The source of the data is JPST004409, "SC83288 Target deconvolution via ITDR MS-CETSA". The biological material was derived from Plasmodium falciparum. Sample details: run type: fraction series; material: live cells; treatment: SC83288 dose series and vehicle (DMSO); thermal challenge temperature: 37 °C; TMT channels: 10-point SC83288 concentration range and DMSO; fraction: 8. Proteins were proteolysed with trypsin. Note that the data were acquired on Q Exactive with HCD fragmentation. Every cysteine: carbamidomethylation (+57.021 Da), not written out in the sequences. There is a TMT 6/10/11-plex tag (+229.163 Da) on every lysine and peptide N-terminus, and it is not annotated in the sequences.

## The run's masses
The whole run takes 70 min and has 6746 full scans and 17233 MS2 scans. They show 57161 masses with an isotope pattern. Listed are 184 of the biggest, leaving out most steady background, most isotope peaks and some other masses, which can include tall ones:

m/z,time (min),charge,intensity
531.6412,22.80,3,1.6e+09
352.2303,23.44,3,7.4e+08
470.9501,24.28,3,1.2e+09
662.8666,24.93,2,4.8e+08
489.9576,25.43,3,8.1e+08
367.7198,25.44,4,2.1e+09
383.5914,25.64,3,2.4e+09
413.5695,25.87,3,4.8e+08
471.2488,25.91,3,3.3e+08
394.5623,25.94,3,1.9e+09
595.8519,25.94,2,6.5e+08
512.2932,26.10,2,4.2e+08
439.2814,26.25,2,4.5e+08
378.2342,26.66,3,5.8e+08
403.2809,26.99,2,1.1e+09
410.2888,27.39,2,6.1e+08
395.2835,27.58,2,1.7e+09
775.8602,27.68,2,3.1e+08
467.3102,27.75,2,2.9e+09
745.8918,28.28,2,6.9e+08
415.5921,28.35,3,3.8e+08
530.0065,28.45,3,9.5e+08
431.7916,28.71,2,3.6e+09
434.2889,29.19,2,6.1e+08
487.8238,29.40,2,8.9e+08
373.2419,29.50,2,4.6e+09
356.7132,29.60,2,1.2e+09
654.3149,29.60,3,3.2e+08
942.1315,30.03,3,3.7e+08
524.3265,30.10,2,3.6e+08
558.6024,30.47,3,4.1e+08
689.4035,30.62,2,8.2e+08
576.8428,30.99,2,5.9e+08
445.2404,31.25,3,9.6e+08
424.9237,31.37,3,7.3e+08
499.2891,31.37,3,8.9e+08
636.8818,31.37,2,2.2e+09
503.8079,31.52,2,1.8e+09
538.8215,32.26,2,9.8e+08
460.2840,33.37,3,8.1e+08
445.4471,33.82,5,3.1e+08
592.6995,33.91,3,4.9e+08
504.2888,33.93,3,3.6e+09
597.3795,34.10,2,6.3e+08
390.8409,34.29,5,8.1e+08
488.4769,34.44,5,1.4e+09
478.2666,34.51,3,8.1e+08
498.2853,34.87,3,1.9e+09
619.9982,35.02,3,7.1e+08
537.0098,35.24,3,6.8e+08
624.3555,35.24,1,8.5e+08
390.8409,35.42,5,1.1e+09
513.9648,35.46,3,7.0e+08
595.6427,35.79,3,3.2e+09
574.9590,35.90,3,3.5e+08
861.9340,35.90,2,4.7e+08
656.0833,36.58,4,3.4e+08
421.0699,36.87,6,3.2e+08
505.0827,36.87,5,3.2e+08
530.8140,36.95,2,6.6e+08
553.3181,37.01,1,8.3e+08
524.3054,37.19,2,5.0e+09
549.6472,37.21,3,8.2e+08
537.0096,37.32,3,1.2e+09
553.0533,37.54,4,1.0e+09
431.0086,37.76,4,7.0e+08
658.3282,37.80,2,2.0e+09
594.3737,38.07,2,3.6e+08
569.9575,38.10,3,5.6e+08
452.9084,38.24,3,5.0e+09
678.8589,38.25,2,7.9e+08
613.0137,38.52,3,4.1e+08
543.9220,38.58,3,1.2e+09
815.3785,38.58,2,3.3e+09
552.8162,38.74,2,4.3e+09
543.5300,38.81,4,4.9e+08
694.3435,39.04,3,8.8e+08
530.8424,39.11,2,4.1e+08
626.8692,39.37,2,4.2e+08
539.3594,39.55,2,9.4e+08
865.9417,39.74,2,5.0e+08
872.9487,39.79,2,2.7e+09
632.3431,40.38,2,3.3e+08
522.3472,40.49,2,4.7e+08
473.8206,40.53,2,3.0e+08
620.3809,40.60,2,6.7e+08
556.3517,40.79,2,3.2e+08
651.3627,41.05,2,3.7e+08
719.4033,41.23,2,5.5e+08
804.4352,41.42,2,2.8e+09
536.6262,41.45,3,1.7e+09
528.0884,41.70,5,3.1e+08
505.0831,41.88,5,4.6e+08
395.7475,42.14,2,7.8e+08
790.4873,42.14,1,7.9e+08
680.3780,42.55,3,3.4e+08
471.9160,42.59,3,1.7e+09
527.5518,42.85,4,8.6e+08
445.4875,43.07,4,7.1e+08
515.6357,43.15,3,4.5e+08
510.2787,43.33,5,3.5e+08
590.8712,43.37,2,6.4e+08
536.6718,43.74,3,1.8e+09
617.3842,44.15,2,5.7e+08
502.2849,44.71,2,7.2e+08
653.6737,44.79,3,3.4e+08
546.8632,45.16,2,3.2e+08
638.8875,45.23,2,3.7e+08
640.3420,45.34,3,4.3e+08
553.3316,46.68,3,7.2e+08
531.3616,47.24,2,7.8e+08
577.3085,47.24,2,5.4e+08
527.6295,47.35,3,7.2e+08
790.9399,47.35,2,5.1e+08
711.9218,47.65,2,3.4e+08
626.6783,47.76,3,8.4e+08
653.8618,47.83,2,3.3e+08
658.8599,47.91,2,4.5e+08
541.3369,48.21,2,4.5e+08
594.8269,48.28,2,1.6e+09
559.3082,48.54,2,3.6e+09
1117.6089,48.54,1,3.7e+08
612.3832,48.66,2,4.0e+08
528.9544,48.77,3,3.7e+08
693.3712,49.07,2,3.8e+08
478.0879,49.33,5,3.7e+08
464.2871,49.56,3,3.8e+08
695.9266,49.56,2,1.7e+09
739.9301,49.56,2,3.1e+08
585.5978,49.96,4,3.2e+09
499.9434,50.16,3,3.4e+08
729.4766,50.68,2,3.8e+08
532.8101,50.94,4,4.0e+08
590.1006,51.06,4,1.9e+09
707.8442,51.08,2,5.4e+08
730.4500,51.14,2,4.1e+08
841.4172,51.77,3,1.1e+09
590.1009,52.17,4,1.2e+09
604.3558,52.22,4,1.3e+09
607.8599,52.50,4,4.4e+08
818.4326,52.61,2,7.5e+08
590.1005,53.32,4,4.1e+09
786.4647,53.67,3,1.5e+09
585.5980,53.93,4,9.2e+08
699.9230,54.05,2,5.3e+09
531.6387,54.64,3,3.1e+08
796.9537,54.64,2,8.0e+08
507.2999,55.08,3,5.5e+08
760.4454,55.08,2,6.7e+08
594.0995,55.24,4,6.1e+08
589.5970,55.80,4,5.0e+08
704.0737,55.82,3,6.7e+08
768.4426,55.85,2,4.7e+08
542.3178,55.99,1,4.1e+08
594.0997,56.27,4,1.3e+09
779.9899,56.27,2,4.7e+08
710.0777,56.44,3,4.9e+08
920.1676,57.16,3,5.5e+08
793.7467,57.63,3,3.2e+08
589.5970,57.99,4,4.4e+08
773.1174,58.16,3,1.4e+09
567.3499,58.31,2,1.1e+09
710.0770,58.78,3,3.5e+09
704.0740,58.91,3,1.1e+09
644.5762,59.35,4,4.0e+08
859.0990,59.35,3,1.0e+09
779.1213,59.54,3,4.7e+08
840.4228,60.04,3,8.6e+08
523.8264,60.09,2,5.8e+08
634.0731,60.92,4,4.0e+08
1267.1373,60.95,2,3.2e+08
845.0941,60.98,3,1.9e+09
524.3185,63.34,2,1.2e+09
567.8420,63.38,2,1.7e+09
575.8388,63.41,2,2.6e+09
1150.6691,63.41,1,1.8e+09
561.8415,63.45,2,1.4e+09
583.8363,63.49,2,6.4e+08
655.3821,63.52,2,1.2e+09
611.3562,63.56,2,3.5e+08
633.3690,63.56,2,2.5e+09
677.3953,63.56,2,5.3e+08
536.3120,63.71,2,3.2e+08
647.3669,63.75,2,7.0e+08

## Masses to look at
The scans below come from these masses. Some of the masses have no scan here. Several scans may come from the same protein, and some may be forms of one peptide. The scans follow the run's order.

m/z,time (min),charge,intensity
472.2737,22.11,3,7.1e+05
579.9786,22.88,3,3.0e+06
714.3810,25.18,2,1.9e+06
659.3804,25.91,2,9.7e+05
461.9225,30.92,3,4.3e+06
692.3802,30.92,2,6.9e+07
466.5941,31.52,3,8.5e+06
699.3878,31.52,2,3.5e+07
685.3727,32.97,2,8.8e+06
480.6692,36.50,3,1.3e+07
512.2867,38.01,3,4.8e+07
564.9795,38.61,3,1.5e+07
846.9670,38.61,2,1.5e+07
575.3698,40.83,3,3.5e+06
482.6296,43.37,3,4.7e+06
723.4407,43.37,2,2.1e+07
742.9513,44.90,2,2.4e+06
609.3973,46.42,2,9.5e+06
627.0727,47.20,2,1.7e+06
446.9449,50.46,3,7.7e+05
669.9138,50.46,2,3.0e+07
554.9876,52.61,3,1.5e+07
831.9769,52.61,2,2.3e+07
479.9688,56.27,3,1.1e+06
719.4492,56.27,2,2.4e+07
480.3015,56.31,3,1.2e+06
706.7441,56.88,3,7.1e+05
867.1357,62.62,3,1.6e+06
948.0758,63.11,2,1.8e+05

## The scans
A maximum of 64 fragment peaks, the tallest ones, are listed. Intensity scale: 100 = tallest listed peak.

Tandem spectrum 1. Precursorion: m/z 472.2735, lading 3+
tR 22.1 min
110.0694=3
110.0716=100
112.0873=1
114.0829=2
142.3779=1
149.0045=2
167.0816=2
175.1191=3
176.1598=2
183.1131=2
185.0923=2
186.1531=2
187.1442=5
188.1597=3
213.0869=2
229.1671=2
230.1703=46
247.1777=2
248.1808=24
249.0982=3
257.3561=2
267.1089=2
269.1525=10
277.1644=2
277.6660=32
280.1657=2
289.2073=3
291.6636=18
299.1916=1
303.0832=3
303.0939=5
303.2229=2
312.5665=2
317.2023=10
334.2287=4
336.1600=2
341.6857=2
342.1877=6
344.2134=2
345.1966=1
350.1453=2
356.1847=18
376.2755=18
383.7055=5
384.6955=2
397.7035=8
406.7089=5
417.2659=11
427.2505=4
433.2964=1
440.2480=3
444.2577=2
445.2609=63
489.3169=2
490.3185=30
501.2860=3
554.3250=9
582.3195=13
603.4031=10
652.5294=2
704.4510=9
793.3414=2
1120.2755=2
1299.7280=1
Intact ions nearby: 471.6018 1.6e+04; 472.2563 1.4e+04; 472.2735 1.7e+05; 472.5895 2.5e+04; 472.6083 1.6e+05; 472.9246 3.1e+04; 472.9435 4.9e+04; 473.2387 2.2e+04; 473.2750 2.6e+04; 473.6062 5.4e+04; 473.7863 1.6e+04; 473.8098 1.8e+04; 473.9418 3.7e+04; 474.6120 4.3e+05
Peak labels:
mz,ion
376.28,y1
490.32,y2
603.40,y3
704.45,y4
317.20,b1
445.26,b2
582.32,b3
291.66,b3++
356.18,b4++
406.71,b5++
344.21,y4-NH3++
427.25,b2-H2O
397.70,b5-H2O++
289.21,a1
417.27,a2
554.33,a3
249.10,int HE-H2O
267.11,int HE
110.07,immonium H
230.17,intact tag
Interpretation: SQHETINK
How sure: high
From: Putative GTPase (rab1b, Q9BHN1)

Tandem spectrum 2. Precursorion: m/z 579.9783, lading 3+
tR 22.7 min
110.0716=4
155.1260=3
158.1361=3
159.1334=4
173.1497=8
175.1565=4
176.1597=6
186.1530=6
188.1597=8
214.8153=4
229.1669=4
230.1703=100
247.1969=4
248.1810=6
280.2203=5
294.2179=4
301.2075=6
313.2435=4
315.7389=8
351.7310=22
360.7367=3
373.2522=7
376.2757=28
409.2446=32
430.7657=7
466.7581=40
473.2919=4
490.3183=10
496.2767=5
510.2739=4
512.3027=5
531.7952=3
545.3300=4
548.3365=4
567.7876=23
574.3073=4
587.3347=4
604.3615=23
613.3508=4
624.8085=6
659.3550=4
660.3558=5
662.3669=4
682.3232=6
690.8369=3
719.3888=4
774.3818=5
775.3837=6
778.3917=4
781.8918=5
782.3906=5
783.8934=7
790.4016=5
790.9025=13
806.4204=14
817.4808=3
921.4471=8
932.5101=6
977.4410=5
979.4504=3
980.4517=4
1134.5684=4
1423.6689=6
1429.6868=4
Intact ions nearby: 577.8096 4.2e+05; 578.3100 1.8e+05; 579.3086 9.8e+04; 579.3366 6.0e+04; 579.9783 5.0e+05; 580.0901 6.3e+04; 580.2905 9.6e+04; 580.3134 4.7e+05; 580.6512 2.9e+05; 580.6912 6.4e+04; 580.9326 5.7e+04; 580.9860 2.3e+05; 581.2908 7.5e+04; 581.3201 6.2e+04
Peak labels:
mz,ion
376.28,y1
490.32,y2
604.36,y3
719.39,y4
806.42,y5
921.45,y6
294.22,b1++
351.73,b2++
817.48,b3
409.24,b3++
932.51,b4
466.76,b4++
510.27,b5++
1134.57,b6
567.79,b6++
624.81,b7++
473.29,y2-NH3
587.33,y3-NH3
574.31,prec-NH3+++
230.17,intact tag
Interpretation: KDDN(deam)SDNNK
How sure: very high
From: Ran-binding protein (rbp1, Q8WT07)

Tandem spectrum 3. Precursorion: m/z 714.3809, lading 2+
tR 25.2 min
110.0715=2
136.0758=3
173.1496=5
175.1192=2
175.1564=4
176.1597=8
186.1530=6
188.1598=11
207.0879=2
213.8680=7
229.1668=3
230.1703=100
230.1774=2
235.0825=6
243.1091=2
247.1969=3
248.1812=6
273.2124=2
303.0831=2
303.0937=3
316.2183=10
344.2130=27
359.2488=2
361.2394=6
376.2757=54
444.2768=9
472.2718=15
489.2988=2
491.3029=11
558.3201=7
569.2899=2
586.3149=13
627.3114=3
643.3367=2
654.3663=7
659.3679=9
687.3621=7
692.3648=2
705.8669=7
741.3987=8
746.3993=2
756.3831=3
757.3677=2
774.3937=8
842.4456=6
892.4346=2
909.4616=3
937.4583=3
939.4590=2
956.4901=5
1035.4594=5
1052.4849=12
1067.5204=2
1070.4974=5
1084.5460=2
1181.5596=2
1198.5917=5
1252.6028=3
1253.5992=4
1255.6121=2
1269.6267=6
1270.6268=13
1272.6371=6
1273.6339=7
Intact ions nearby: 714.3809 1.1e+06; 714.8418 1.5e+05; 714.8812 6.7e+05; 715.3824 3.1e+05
Peak labels:
mz,ion
376.28,y1
491.30,y2
654.37,y3
741.40,y4
842.45,y5
956.49,y6
1084.55,y7
344.21,b1
472.27,b2
586.31,b3
687.36,b4
774.39,b5
937.46,b6
1052.48,b7
359.25,y1-NH3
939.46,y6-NH3
1067.52,y7-NH3
569.29,b3-NH3
756.38,b5-H2O
757.37,b5-NH3
1035.46,b7-NH3
316.22,a1
444.28,a2
558.32,a3
659.37,a4
746.40,a5
909.46,a6
705.87,prec-NH3++
243.11,int QN
136.08,immonium Y
230.17,intact tag
Interpretation: NQNTSYDK
How sure: very high
From: P-type sodium-transporting ATPase4 (ATP4, A0A143ZZK9)

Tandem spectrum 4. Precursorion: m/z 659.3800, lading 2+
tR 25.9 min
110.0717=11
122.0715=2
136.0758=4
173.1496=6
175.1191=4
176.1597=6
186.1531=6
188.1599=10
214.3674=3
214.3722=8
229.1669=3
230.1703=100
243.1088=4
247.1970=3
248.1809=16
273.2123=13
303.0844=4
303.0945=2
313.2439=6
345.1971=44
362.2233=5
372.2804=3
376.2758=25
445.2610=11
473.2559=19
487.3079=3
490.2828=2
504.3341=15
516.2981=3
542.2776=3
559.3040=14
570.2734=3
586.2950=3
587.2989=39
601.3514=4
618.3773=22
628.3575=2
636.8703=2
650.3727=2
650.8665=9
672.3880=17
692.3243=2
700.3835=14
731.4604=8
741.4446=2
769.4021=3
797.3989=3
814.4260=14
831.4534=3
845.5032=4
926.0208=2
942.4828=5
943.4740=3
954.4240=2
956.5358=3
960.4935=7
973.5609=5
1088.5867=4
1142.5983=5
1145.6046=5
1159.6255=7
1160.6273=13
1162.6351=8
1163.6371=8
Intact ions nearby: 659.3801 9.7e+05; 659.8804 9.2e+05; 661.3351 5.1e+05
Peak labels:
mz,ion
376.28,y1
504.33,y2
618.38,y3
731.46,y4
845.50,y5
973.56,y6
345.20,b1
473.26,b2
587.30,b3
700.38,b4
814.43,b5
942.48,b6
487.31,y2-NH3
601.35,y3-NH3
956.54,y6-NH3
570.27,b3-NH3
797.40,b5-NH3
445.26,a2
559.30,a3
672.39,a4
650.37,prec-H2O++
650.87,prec-NH3++
243.11,int QN
230.17,intact tag
Interpretation: DQNINQK
How sure: very high
From: FANCJ-like helicase, putative (PF3D7_1408400, Q8IM12)

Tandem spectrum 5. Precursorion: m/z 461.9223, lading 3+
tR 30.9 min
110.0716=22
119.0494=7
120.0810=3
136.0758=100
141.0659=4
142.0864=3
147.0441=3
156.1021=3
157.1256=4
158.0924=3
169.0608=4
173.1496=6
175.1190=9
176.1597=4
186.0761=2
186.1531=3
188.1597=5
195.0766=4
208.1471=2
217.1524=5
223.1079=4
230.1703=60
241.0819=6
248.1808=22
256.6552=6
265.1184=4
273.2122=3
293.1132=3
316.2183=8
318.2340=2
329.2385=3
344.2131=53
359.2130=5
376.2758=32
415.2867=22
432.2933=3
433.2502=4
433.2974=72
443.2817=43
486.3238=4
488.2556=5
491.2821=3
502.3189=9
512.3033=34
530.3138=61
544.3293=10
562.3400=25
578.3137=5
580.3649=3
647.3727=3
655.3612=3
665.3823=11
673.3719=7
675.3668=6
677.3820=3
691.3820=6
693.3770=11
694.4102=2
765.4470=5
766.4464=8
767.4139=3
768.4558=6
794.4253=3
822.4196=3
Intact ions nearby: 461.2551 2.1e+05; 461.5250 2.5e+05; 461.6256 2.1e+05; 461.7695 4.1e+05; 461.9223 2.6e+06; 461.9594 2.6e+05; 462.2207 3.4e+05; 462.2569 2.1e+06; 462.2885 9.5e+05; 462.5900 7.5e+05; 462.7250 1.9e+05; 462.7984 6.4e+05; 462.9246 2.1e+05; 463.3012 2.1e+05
Peak labels:
mz,ion
376.28,y1
433.30,y2
217.15,y2++
562.34,y3
691.38,y4
344.21,b1
443.28,b2
530.31,b3
693.38,b4
822.42,b5
544.33,y3-H2O
673.37,y4-H2O
512.30,b3-H2O
675.37,b4-H2O
316.22,a1
415.29,a2
502.32,a3
665.38,a4
794.43,a5
265.12,int YE-CO
293.11,int YE
136.08,immonium Y
230.17,intact tag
Interpretation: NVSYEEGK
How sure: very high
From: Putative GTPase (rab1b, Q9BHN1)

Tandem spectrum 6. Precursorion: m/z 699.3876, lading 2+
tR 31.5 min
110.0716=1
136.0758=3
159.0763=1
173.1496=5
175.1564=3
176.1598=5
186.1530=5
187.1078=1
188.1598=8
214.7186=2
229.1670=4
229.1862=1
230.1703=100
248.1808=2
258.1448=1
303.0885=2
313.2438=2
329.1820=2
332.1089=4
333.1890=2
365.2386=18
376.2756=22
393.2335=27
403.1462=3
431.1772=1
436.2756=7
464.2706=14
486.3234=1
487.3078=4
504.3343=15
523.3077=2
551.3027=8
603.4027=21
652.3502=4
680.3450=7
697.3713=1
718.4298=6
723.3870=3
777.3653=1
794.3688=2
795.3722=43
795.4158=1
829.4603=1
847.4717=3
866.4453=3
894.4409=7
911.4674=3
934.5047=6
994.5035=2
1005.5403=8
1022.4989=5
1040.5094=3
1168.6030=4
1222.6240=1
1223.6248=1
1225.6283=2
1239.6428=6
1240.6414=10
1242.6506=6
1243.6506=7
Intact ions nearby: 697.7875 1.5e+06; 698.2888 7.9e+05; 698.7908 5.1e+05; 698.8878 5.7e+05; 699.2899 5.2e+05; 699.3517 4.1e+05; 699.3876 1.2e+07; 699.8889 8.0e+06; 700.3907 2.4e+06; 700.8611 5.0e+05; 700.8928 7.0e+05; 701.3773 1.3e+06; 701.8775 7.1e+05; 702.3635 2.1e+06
Peak labels:
mz,ion
376.28,y1
504.33,y2
603.40,y3
718.43,y4
847.47,y5
934.50,y6
1005.54,y7
393.23,b1
464.27,b2
551.30,b3
680.35,b4
795.37,b5
894.44,b6
1022.50,b7
486.32,y2-H2O
487.31,y2-NH3
829.46,y5-H2O
777.37,b5-H2O
365.24,a1
436.28,a2
523.31,a3
652.35,a4
866.45,a6
994.50,a7
159.08,int AS
332.11,int SED
403.15,int ASED
431.18,int SEDV
136.08,immonium Y
230.17,intact tag
Interpretation: YASEDVQK
How sure: very high
From: Putative GTPase (rab1b, Q9BHN1)

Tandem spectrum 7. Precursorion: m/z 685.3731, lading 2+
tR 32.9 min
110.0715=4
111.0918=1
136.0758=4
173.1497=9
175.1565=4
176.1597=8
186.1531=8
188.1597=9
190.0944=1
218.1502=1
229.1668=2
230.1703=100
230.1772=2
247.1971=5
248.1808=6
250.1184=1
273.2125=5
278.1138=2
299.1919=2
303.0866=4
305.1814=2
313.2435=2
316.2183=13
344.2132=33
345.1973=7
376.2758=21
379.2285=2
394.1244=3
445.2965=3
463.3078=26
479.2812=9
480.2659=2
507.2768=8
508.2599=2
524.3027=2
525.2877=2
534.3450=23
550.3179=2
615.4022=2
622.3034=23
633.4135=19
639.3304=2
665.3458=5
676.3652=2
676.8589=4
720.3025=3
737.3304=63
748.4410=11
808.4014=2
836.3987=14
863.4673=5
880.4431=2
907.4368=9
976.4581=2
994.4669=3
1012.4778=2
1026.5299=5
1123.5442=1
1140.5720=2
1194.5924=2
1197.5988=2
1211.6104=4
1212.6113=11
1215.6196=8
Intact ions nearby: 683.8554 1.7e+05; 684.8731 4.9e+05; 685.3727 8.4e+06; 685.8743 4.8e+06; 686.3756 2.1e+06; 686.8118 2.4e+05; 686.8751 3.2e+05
Peak labels:
mz,ion
376.28,y1
463.31,y2
534.35,y3
633.41,y4
748.44,y5
863.47,y6
1026.53,y7
344.21,b1
507.28,b2
622.30,b3
737.33,b4
836.40,b5
907.44,b6
994.47,b7
445.30,y2-H2O
615.40,y4-H2O
720.30,b4-NH3
976.46,b7-H2O
316.22,a1
479.28,a2
808.40,a5
676.37,prec-H2O++
676.86,prec-NH3++
394.12,int YN(deam)D
136.08,immonium Y
230.17,intact tag
Interpretation: NYN(deam)DVASK
How sure: very high
From: Thioredoxin-like mero protein (PF3D7_1104400, Q8IIV8)

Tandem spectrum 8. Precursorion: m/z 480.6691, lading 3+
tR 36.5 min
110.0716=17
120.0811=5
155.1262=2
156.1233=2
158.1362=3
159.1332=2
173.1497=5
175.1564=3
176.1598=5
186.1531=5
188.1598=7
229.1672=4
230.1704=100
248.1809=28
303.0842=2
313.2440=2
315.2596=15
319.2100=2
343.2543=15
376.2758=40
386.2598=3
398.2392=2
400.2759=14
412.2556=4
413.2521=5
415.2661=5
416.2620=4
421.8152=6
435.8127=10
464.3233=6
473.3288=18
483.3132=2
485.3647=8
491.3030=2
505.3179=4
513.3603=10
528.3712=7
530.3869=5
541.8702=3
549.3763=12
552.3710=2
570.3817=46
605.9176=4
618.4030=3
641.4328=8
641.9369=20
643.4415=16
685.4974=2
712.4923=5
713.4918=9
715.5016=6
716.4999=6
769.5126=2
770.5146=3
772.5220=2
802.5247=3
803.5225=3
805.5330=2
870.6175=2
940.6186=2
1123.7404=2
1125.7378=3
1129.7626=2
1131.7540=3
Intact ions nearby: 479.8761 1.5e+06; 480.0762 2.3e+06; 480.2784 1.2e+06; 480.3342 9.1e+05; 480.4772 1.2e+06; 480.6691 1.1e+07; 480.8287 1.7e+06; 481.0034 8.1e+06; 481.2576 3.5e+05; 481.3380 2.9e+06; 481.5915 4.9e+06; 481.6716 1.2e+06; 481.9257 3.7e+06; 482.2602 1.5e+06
Peak labels:
mz,ion
376.28,y1
473.33,y2
570.38,y3
464.32,y4++
549.38,y6++
343.25,b1
400.28,b2
513.36,b3
870.62,b4
435.81,b4++
552.37,y3-H2O
315.26,a1
485.36,a3
528.37,int GIK
230.17,intact tag
Interpretation: IGIKPPK
How sure: very high
From: 26S proteasome regulatory subunit 4 homolog (PF3D7_1008400, Q8IJW0)

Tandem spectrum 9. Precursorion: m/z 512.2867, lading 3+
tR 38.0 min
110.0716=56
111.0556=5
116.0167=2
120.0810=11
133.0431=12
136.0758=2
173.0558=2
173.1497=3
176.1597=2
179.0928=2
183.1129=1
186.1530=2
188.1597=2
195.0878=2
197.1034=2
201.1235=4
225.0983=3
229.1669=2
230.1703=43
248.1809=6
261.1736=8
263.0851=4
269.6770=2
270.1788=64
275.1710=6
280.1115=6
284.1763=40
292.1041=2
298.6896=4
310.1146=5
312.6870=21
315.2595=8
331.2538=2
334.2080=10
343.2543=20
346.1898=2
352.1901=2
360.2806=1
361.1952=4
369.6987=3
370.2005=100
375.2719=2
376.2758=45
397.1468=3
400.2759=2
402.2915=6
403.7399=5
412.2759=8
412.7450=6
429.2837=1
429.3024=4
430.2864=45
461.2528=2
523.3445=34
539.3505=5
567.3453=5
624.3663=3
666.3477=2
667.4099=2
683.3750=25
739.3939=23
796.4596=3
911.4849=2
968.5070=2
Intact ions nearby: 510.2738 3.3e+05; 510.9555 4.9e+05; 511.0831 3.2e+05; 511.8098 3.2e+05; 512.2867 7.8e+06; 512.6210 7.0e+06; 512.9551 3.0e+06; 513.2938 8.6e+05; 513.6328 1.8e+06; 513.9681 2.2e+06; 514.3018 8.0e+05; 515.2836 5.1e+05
Peak labels:
mz,ion
376.28,y1
523.34,y2
683.38,y3
796.46,y4
911.48,y5
968.51,y6
343.25,b1
430.29,b2
567.35,b3
284.18,b3++
624.37,b4
312.69,b4++
739.39,b5
370.20,b5++
666.35,y3-NH3
412.28,b2-H2O
275.17,b3-H2O++
361.20,b5-H2O++
315.26,a1
402.29,a2
539.35,a3
173.06,int GD
195.09,int HG
197.10,int SH-CO
225.10,int SH
310.11,int HGD
397.15,int SHGD
110.07,immonium H
120.08,immonium F
133.04,immonium C(cam)
230.17,intact tag
Interpretation: LSHGDICFK
How sure: very high
From: Thioredoxin-like mero protein (PF3D7_1104400, Q8IIV8)

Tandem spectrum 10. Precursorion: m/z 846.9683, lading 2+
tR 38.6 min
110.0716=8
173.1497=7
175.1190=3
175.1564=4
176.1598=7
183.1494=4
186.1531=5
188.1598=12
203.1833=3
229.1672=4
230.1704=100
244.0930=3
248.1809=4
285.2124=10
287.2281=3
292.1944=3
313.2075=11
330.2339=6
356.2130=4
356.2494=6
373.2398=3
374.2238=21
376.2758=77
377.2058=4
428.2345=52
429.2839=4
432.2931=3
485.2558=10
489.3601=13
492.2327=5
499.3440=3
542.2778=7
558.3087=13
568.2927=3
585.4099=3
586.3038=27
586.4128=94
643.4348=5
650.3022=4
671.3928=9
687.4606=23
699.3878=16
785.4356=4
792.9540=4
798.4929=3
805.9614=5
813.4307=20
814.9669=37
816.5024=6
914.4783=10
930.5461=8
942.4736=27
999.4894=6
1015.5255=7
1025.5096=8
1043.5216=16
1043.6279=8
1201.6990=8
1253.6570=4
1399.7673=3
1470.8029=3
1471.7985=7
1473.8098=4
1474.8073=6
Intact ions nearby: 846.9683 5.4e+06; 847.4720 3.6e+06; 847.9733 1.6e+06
Peak labels:
mz,ion
376.28,y1
489.36,y2
586.41,y3
687.46,y4
816.50,y5
930.55,y6
1043.63,y7
1201.70,y9
377.21,b1
492.23,b2
650.30,b4
798.49,y5-H2O
428.23,b2-CH4SO
485.26,b3-CH4SO
586.30,b4-CH4SO
699.39,b5-CH4SO
813.43,b6-CH4SO
942.47,b7-CH4SO
1043.52,b8-CH4SO
1253.66,b10-CH4SO
814.97,prec-CH4SO++
230.17,intact tag
Interpretation: M(ox)DGTLNETPIK
How sure: very high
From: Protein disulfide-isomerase (PF3D7_0827900, C0H4Y6)

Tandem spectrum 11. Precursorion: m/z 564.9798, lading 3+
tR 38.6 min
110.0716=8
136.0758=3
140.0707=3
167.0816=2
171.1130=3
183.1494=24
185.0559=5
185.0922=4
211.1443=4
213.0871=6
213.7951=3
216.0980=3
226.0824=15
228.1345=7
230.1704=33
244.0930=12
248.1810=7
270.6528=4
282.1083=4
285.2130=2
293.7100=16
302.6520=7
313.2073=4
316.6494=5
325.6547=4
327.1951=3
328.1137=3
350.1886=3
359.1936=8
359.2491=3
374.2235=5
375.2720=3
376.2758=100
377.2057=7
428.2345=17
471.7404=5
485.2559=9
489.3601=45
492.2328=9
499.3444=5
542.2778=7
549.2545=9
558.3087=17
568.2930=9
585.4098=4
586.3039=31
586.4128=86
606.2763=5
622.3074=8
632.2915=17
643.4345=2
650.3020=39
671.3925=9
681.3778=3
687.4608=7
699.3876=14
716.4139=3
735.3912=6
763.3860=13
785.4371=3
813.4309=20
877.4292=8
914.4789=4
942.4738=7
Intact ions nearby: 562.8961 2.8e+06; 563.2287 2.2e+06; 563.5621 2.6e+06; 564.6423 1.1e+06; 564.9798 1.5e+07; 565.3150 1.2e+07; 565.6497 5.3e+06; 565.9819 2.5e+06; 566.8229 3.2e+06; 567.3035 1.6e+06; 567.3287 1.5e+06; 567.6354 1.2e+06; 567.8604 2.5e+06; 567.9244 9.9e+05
The same neutral mass as scan 10, at another charge and at about the same time. The peaks in common include that scan's b1, b2, b4, y1, y2, y3 and y4.
Peak labels:
mz,ion
376.28,y1
489.36,y2
586.41,y3
293.71,y3++
687.46,y4
377.21,b1
492.23,b2
549.25,b3
650.30,b4
763.39,b5
877.43,b6
359.25,y1-NH3
428.23,b2-CH4SO
485.26,b3-CH4SO
586.30,b4-CH4SO
632.29,b4-H2O
699.39,b5-CH4SO
813.43,b6-CH4SO
942.47,b7-CH4SO
622.31,a4
735.39,a5
183.15,int PI-CO
211.14,int PI
216.10,int NE-CO
226.08,int NE-H2O
228.13,int LN
244.09,int NE
230.17,intact tag
Interpretation: M(ox)DGTLNETPIK
How sure: very high
From: Protein disulfide-isomerase (PF3D7_0827900, C0H4Y6)

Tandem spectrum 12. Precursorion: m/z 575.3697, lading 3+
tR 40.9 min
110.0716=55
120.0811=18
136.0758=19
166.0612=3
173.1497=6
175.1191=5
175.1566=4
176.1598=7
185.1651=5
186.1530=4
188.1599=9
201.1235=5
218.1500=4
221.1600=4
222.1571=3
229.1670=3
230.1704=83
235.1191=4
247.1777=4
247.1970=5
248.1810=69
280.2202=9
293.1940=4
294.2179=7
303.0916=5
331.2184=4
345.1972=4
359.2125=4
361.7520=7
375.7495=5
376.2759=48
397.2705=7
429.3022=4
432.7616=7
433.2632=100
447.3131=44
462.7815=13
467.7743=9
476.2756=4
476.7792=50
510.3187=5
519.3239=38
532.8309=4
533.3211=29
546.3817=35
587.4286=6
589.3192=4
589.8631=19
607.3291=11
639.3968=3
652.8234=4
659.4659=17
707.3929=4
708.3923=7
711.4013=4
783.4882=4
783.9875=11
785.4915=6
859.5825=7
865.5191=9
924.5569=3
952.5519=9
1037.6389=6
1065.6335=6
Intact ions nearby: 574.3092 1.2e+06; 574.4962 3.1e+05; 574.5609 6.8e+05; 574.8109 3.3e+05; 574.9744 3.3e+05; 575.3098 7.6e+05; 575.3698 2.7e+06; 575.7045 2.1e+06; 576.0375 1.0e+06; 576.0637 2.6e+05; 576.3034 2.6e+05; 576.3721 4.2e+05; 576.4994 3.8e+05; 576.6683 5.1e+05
Peak labels:
mz,ion
376.28,y1
447.31,y2
546.38,y3
659.47,y4
859.58,y6
587.43,b1
294.22,b1++
375.75,b2++
865.52,b3
433.26,b3++
952.55,b4
476.78,b4++
1065.63,b5
533.32,b5++
589.86,b6++
639.40,b7++
429.30,y2-H2O
467.77,b4-H2O++
924.56,a4
1037.64,a5
201.12,int SI
136.08,immonium Y
230.17,intact tag
Interpretation: KYDSIIVAK
How sure: very high
From: Protein disulfide-isomerase (PF3D7_0827900, C0H4Y6)

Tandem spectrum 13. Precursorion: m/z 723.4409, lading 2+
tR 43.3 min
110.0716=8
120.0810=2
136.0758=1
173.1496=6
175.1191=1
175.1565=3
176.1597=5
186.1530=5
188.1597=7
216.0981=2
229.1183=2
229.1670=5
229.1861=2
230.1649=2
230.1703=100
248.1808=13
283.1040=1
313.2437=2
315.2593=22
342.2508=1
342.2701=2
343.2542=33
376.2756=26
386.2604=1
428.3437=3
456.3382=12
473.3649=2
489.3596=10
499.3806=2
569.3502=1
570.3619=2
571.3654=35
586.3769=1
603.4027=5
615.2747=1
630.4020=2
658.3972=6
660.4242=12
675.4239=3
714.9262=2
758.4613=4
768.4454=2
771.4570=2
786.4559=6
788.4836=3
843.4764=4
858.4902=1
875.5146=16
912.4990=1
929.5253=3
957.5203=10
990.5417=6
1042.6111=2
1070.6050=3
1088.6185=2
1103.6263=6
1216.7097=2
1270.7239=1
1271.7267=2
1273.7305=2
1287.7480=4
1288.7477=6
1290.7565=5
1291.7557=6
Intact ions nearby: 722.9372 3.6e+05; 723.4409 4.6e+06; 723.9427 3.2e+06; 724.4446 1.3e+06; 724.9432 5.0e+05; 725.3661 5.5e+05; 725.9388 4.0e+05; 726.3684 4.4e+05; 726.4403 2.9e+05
Peak labels:
mz,ion
376.28,y1
489.36,y2
603.40,y3
660.42,y4
788.48,y5
875.51,y6
990.54,y7
1103.63,y8
343.25,b1
456.34,b2
571.37,b3
658.40,b4
786.46,b5
843.48,b6
957.52,b7
1070.61,b8
586.38,y3-NH3
771.46,y5-NH3
858.49,y6-NH3
768.45,b5-H2O
315.26,a1
428.34,a2
630.40,a4
758.46,a5
929.53,a7
1042.61,a8
714.93,prec-NH3++
216.10,int SQ
229.12,int LD
230.17,intact tag
Interpretation: LLDSQGNLK
How sure: very high
From: Ran-binding protein (rbp1, Q8WT07)

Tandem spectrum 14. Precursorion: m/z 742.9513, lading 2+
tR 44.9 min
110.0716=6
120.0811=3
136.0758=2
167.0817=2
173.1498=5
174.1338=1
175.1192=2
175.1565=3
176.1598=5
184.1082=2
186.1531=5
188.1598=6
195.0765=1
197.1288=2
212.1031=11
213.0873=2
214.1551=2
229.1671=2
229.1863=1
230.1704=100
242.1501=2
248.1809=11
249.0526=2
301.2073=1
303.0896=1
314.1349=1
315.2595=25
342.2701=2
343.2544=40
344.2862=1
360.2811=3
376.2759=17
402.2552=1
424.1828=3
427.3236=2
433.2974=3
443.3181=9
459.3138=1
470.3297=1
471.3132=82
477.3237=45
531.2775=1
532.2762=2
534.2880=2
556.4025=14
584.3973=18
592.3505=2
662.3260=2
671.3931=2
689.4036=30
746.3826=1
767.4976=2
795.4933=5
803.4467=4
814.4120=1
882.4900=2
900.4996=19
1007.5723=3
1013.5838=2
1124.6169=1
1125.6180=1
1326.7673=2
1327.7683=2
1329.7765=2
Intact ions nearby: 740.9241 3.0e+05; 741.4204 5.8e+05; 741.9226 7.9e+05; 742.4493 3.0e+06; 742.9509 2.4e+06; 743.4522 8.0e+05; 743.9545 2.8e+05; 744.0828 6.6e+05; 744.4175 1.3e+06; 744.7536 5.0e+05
Peak labels:
mz,ion
376.28,y1
477.32,y2
592.35,y3
689.40,y4
803.45,y5
900.50,y6
1013.58,y7
343.25,b1
471.31,b2
584.40,b3
795.49,b5
1007.57,b7
459.31,y2-H2O
671.39,y4-H2O
882.49,y6-H2O
1124.62,y8-NH3
315.26,a1
443.32,a2
556.40,a3
767.50,a5
184.11,int PN-CO
212.10,int PN
213.09,int PD
214.16,int QL-CO
242.15,int QL
314.13,int PDT
424.18,int PNPD
230.17,intact tag
1125.62,y8-NH3 iso1
Interpretation: IQLPNPDTK picked at isotope +1
How sure: very high
From: 26S proteasome regulatory subunit 4 homolog (PF3D7_1008400, Q8IJW0)

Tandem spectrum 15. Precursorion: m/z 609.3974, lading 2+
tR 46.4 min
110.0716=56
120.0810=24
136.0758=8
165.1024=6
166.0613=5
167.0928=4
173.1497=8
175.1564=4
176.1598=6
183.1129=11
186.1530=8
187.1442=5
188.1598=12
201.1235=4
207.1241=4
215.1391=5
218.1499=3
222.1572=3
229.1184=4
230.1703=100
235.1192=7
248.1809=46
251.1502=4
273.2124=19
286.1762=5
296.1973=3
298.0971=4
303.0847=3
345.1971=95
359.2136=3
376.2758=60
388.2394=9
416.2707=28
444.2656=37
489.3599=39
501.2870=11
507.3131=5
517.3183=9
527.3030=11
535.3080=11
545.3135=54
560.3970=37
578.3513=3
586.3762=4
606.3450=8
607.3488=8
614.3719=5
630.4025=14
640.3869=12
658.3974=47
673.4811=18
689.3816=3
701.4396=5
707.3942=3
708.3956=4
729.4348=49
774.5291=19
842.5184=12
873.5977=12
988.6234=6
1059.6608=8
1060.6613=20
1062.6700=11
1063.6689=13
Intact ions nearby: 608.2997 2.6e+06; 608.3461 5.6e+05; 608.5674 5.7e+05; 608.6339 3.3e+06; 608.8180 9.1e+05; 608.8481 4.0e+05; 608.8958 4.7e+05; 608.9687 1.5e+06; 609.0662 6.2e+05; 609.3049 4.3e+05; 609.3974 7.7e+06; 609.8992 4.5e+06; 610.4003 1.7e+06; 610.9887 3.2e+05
Peak labels:
mz,ion
376.28,y1
489.36,y2
560.40,y3
673.48,y4
774.53,y5
873.60,y6
345.20,b1
444.27,b2
545.31,b3
658.40,b4
729.43,b5
842.52,b6
527.30,b3-H2O
640.39,b4-H2O
416.27,a2
517.32,a3
630.40,a4
701.44,a5
183.11,int VT-H2O
187.14,int TL-CO
201.12,int VT
215.14,int TL
286.18,int TLA
230.17,intact tag
Interpretation: DVTLALK
How sure: very high
From: Heptatricopeptide repeat and RAP domain-containing protein, putative (PF3D7_0105200, Q8I289)

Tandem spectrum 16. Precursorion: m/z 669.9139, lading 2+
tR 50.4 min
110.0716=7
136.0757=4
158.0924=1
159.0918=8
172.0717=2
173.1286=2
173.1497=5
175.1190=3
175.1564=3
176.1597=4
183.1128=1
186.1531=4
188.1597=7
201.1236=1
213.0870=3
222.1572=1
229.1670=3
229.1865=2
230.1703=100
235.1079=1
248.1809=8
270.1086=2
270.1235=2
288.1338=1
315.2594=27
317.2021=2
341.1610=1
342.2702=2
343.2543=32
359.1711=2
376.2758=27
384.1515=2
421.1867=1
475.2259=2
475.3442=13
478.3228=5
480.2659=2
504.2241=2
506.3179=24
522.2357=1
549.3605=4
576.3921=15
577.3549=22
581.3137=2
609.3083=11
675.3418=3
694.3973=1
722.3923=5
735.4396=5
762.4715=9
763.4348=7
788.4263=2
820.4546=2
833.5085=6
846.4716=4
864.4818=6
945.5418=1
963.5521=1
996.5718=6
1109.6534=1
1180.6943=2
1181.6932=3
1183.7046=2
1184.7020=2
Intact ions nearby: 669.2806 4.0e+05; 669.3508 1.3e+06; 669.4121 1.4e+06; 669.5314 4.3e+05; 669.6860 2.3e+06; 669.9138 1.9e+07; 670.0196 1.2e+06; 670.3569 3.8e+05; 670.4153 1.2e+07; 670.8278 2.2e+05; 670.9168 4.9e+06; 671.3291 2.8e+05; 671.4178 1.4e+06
Peak labels:
mz,ion
376.28,y1
475.34,y2
576.39,y3
762.47,y4
833.51,y5
996.57,y6
343.25,b1
506.32,b2
577.35,b3
763.43,b4
864.48,b5
963.55,b6
846.47,b5-H2O
945.54,b6-H2O
315.26,a1
478.32,a2
549.36,a3
735.44,a4
173.13,int TV-CO
183.11,int TV-H2O
201.12,int TV
235.11,int YA
270.12,int WT-H2O
288.13,int WT
341.16,int AWT-H2O
359.17,int AWT
421.19,int YAW
522.24,int YAWT
136.08,immonium Y
159.09,immonium W
230.17,intact tag
Interpretation: IYAWTVK
How sure: very high
From: Ran-binding protein (rbp1, Q8WT07)

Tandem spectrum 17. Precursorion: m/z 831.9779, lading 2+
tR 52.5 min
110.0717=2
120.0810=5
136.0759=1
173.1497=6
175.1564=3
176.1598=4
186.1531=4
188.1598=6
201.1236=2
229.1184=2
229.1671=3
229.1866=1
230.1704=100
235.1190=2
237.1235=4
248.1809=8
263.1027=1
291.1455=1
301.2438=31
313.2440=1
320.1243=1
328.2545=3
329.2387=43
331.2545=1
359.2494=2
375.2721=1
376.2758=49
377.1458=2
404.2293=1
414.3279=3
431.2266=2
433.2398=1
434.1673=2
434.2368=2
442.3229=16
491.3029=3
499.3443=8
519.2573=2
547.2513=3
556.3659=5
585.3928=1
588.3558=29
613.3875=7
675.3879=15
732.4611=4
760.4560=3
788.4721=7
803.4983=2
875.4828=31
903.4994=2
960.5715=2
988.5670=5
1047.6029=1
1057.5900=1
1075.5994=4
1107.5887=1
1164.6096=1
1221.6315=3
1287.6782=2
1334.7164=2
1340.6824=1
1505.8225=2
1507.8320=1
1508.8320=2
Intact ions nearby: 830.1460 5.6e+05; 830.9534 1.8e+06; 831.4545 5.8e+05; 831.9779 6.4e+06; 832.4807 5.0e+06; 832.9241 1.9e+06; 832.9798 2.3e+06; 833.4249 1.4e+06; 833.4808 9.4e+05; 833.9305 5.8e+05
Peak labels:
mz,ion
376.28,y1
491.30,y2
588.36,y3
675.39,y4
788.47,y5
903.50,y6
1107.59,y8
1164.61,y9
1221.63,y10
1334.72,y11
329.24,b1
442.32,b2
499.34,b3
556.37,b4
613.39,b5
760.46,b6
875.48,b7
988.57,b8
1075.60,b9
1287.68,b11
359.25,y1-NH3
1057.59,b9-H2O
301.24,a1
414.33,a2
585.39,a5
732.46,a6
960.57,a8
1047.60,a9
201.12,int IS
229.12,int DI
263.10,int FD
320.12,int GFD
377.15,int GGFD
120.08,immonium F
230.17,intact tag
Interpretation: VLGGGFDISPDK
How sure: very high
From: Thioredoxin-like mero protein (PF3D7_1104400, Q8IIV8)

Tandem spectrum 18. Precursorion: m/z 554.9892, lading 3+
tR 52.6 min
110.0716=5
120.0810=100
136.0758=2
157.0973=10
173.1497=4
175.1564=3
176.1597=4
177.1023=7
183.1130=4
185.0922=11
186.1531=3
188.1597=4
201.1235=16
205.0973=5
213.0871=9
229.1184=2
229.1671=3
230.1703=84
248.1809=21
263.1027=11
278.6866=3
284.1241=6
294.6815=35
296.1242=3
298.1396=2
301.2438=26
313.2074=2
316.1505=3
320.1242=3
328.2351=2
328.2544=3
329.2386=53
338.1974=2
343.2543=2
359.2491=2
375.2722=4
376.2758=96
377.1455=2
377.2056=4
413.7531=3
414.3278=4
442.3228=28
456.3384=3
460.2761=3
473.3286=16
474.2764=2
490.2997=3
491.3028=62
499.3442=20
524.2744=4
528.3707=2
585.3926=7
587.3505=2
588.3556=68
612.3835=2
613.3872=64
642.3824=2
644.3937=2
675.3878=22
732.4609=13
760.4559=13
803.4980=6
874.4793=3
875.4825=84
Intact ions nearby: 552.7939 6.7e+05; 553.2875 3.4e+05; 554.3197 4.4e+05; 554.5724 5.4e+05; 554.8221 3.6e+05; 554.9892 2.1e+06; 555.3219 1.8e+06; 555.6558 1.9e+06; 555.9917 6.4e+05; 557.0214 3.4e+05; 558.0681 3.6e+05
The same neutral mass as scan 17, at another charge and at about the same time. The peaks in common include scan 17's b3, b5, b6, b7, y1, y2, y3 and y4.
Peak labels:
mz,ion
376.28,y1
491.30,y2
588.36,y3
294.68,y3++
675.39,y4
338.20,y4++
329.24,b1
442.32,b2
499.34,b3
613.39,b5
760.46,b6
875.48,b7
359.25,y1-NH3
474.28,y2-NH3
301.24,a1
414.33,a2
585.39,a5
732.46,a6
157.10,int SP-CO
177.10,int GF-CO
183.11,int IS-H2O
185.09,int SP
201.12,int IS
205.10,int GF
213.09,int PD
229.12,int DI
263.10,int FD
298.14,int DIS-H2O
316.15,int DIS
320.12,int GFD
377.15,int GGFD
120.08,immonium F
230.17,intact tag
Interpretation: VLGGGFDISPDK
How sure: very high
From: Thioredoxin-like mero protein (PF3D7_1104400, Q8IIV8)

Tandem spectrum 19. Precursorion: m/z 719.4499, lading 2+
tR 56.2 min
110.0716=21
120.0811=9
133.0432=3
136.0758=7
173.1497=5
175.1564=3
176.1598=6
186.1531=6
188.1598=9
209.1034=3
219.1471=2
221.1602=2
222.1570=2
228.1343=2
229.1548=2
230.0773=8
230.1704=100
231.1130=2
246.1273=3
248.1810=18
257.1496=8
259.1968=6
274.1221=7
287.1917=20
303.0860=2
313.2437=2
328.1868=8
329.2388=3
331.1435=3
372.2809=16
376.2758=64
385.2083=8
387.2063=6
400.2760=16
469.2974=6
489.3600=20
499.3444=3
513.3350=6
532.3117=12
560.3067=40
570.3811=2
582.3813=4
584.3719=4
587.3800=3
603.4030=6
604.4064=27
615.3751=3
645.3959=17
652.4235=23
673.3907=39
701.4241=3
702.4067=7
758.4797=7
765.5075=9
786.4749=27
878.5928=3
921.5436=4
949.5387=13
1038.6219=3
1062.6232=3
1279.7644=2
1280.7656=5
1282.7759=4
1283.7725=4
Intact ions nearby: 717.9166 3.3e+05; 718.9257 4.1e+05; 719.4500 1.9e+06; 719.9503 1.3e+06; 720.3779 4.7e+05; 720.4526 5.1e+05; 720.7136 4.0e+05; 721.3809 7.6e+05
Peak labels:
mz,ion
376.28,y1
489.36,y2
652.42,y3
765.51,y4
878.59,y5
1038.62,y6
287.19,b1
400.28,b2
560.31,b3
673.39,b4
786.47,b5
949.54,b6
1062.62,b7
259.20,a1
372.28,a2
532.31,a3
645.40,a4
758.48,a5
921.54,a6
246.13,int LC-CO
274.12,int LC
387.21,int LCL
133.04,immonium C(cam)
136.08,immonium Y
230.17,intact tag
Interpretation: GLCLIYLK
How sure: very high
From: Thioredoxin-like mero protein (PF3D7_1104400, Q8IIV8)

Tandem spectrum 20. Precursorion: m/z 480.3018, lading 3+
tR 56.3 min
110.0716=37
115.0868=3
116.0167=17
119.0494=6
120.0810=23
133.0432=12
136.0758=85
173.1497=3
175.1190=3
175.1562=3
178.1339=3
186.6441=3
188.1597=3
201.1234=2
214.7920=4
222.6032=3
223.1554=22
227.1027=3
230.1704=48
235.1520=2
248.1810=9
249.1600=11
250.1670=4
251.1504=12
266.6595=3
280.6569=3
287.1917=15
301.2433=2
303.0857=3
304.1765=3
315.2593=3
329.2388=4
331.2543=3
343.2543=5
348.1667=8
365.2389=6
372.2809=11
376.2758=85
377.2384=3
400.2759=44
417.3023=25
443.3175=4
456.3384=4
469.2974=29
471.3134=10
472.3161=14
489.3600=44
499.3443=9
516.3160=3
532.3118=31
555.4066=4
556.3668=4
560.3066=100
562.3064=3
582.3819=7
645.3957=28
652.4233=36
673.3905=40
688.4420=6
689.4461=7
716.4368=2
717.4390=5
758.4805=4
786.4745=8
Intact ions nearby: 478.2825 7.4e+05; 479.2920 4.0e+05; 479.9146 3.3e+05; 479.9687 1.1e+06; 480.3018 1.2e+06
Peak labels:
mz,ion
376.28,y1
489.36,y2
652.42,y3
287.19,b1
400.28,b2
560.31,b3
673.39,b4
786.47,b5
372.28,a2
532.31,a3
645.40,a4
758.48,a5
133.04,immonium C(cam)
136.08,immonium Y
230.17,intact tag
Interpretation: GLCLIYLK picked at isotope +1
How sure: very high
From: Thioredoxin-like mero protein (PF3D7_1104400, Q8IIV8)

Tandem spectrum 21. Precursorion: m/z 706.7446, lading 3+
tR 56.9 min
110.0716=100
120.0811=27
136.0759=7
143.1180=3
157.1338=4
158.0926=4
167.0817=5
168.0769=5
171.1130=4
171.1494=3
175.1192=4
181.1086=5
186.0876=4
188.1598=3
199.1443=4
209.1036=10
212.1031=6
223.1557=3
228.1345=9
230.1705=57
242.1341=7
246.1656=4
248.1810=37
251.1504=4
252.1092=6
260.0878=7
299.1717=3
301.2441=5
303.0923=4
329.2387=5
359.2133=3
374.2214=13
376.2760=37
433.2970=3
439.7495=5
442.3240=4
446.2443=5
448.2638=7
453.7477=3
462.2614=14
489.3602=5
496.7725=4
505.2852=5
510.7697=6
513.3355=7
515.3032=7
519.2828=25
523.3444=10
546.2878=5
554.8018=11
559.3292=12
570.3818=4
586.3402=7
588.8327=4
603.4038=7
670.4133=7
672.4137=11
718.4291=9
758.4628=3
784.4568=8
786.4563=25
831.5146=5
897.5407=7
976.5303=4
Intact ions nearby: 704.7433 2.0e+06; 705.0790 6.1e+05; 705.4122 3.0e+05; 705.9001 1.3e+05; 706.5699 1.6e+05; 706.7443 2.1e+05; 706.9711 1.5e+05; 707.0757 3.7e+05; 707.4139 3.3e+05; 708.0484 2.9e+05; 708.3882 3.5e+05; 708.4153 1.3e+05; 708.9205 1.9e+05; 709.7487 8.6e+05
Peak labels:
mz,ion
376.28,y1
523.34,y2
670.41,y3
784.46,y4
897.54,y5
359.21,b1
446.24,b2
559.33,b3
672.41,b4
786.46,b5
462.26,b6++
519.28,b7++
554.80,b8++
453.75,b6-NH3++
510.77,b7-NH3++
546.29,b8-NH3++
758.46,a5
158.09,int NA-CO
186.09,int NA
228.13,int LN
252.11,int NH
299.17,int NAI
110.07,immonium H
120.08,immonium F
230.17,intact tag
Interpretation: ESLLNHNAIINFFK
How sure: very high
From: Protein disulfide-isomerase (PF3D7_0827900, C0H4Y6)

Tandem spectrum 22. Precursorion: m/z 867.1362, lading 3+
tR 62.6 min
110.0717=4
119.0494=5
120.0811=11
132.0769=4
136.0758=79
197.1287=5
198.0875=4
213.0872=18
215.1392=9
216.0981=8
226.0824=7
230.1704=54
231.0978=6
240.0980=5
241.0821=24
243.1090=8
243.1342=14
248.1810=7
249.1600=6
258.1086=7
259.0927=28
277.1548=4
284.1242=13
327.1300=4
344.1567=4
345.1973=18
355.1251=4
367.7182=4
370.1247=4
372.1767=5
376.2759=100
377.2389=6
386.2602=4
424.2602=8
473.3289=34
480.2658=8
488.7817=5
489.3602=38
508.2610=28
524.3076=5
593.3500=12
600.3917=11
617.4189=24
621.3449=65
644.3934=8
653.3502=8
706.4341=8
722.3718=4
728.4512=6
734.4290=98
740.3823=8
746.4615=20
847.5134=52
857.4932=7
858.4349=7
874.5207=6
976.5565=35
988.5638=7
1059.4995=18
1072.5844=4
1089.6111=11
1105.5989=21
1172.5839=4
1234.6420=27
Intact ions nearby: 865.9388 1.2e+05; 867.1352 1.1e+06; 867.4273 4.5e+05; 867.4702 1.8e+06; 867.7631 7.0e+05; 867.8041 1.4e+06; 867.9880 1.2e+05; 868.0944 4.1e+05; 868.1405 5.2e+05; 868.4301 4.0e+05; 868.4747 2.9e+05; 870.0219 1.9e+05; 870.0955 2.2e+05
Peak labels:
mz,ion
376.28,y1
489.36,y2
617.42,y3
746.46,y4
874.52,y5
988.56,y6
1089.61,y7
345.20,b1
508.26,b2
621.34,b3
734.43,b4
847.51,b5
976.56,b6
1105.60,b7
1234.64,b8
600.39,y3-NH3
728.45,y4-H2O
857.49,y5-NH3
1072.58,y7-NH3
480.27,a2
593.35,a3
706.43,a4
197.13,int IT-H2O
198.09,int TN-H2O
215.14,int IT
216.10,int TN
231.10,int EE-CO
240.10,int QE-H2O
241.08,int EE-H2O
243.11,int NQ
243.13,int LE
249.16,int YL-CO
258.11,int QE
259.09,int EE
277.15,int YL
344.16,int TNQ
372.18,int LEE
136.08,immonium Y
230.17,intact tag
Interpretation: DYLLLEEEYITNQEQIK
How sure: very high
From: 26S proteasome regulatory subunit 4 homolog (PF3D7_1008400, Q8IJW0)

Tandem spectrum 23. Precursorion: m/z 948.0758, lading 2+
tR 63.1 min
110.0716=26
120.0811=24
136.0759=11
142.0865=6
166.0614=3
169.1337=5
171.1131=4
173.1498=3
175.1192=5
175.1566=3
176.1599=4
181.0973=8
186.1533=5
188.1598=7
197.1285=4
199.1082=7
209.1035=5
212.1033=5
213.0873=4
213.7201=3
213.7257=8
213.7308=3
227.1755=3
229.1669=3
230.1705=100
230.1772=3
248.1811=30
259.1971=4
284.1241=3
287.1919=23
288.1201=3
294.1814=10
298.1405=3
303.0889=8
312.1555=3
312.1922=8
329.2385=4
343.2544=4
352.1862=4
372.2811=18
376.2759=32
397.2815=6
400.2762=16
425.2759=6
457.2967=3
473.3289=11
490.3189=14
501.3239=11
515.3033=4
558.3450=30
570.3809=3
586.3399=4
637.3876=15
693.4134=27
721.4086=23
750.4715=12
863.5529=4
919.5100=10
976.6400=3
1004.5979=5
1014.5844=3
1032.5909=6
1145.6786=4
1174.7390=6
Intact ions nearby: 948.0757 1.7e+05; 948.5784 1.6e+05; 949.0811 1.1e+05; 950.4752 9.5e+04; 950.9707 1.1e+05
Peak labels:
mz,ion
376.28,y1
490.32,y2
637.39,y3
750.47,y4
863.55,y5
976.64,y6
1174.74,y8
287.19,b1
400.28,b2
501.32,b3
558.35,b4
721.41,b5
919.51,b7
1032.59,b8
1145.68,b9
1014.58,b8-H2O
259.20,a1
372.28,a2
473.33,a3
693.41,a5
1004.60,a8
171.11,int PT-CO
181.10,int PT-H2O
199.11,int PT
227.18,int LI
294.18,int PTL-H2O
312.19,int PTL
425.28,int PTLI
120.08,immonium F
136.08,immonium Y
230.17,intact tag
Interpretation: GITGYPTLILFNK
How sure: very high
From: Protein disulfide-isomerase (PF3D7_0827900, C0H4Y6)

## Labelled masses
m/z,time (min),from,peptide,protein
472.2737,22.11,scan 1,SQHETINK,rab1b
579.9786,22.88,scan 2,KDDN(deam)SDNNK,rbp1
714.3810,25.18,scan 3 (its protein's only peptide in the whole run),NQNTSYDK,ATP4 (rests on one peptide)
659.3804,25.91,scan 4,DQNINQK,"FANCJ-like helicase, putative (Q8IM12)"
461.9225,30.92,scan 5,NVSYEEGK,rab1b
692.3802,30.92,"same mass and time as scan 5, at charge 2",NVSYEEGK,rab1b
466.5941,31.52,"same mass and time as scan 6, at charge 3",YASEDVQK,rab1b
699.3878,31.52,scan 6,YASEDVQK,rab1b
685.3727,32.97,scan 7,NYN(deam)DVASK,Thioredoxin-like mero protein (Q8IIV8)
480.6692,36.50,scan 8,IGIKPPK,26S proteasome regulatory subunit 4 homolog (Q8IJW0)
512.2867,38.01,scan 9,LSHGDICFK,Thioredoxin-like mero protein (Q8IIV8)
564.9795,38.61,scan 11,M(ox)DGTLNETPIK,Protein disulfide-isomerase (C0H4Y6)
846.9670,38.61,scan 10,M(ox)DGTLNETPIK,Protein disulfide-isomerase (C0H4Y6)
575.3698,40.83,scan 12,KYDSIIVAK,Protein disulfide-isomerase (C0H4Y6)
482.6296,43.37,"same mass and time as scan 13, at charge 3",LLDSQGNLK,rbp1
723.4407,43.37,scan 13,LLDSQGNLK,rbp1
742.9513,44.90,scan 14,IQLPNPDTK picked at isotope +1,26S proteasome regulatory subunit 4 homolog (Q8IJW0)
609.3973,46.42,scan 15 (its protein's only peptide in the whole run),DVTLALK,"Heptatricopeptide repeat and RAP domain-containing protein, putative (Q8I289) (rests on one peptide)"
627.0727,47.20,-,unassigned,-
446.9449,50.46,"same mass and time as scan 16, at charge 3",IYAWTVK,rbp1
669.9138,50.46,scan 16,IYAWTVK,rbp1
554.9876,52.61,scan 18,VLGGGFDISPDK,Thioredoxin-like mero protein (Q8IIV8)
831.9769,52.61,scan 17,VLGGGFDISPDK,Thioredoxin-like mero protein (Q8IIV8)
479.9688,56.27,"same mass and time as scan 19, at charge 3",GLCLIYLK,Thioredoxin-like mero protein (Q8IIV8)
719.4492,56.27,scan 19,GLCLIYLK,Thioredoxin-like mero protein (Q8IIV8)
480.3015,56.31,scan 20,GLCLIYLK picked at isotope +1,Thioredoxin-like mero protein (Q8IIV8)
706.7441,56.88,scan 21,ESLLNHNAIINFFK,Protein disulfide-isomerase (C0H4Y6)
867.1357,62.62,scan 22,DYLLLEEEYITNQEQIK,26S proteasome regulatory subunit 4 homolog (Q8IJW0)
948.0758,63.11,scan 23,GITGYPTLILFNK,Protein disulfide-isomerase (C0H4Y6)

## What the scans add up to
- Scans 1, 5 and 6: 3 peptides of Putative GTPase (rab1b, Q9BHN1). These scans cover residues 109-116, 130-137 and 173-180 of its 200 residues.
- Scans 2, 13 and 16: 3 peptides of Ran-binding protein (rbp1, Q8WT07). These scans cover residues 111-117, 155-163 and 178-186 of its 280 residues.
- Scans 7, 9, 17, 18, 19 and 20: 4 peptides of Thioredoxin-like mero protein (PF3D7_1104400, Q8IIV8). These scans cover residues 74-81, 255-266, 283-291 and 296-303 of its 424 residues.
- Scans 8, 14 and 22: 3 peptides of 26S proteasome regulatory subunit 4 homolog (PF3D7_1008400, Q8IJW0). These scans cover residues 79-95, 222-228 and 359-367 of its 448 residues.
- Scans 10, 11, 12, 21 and 23: 4 peptides of Protein disulfide-isomerase (PF3D7_0827900, C0H4Y6). These scans cover residues 102-114, 318-331 and 403-422 of its 483 residues.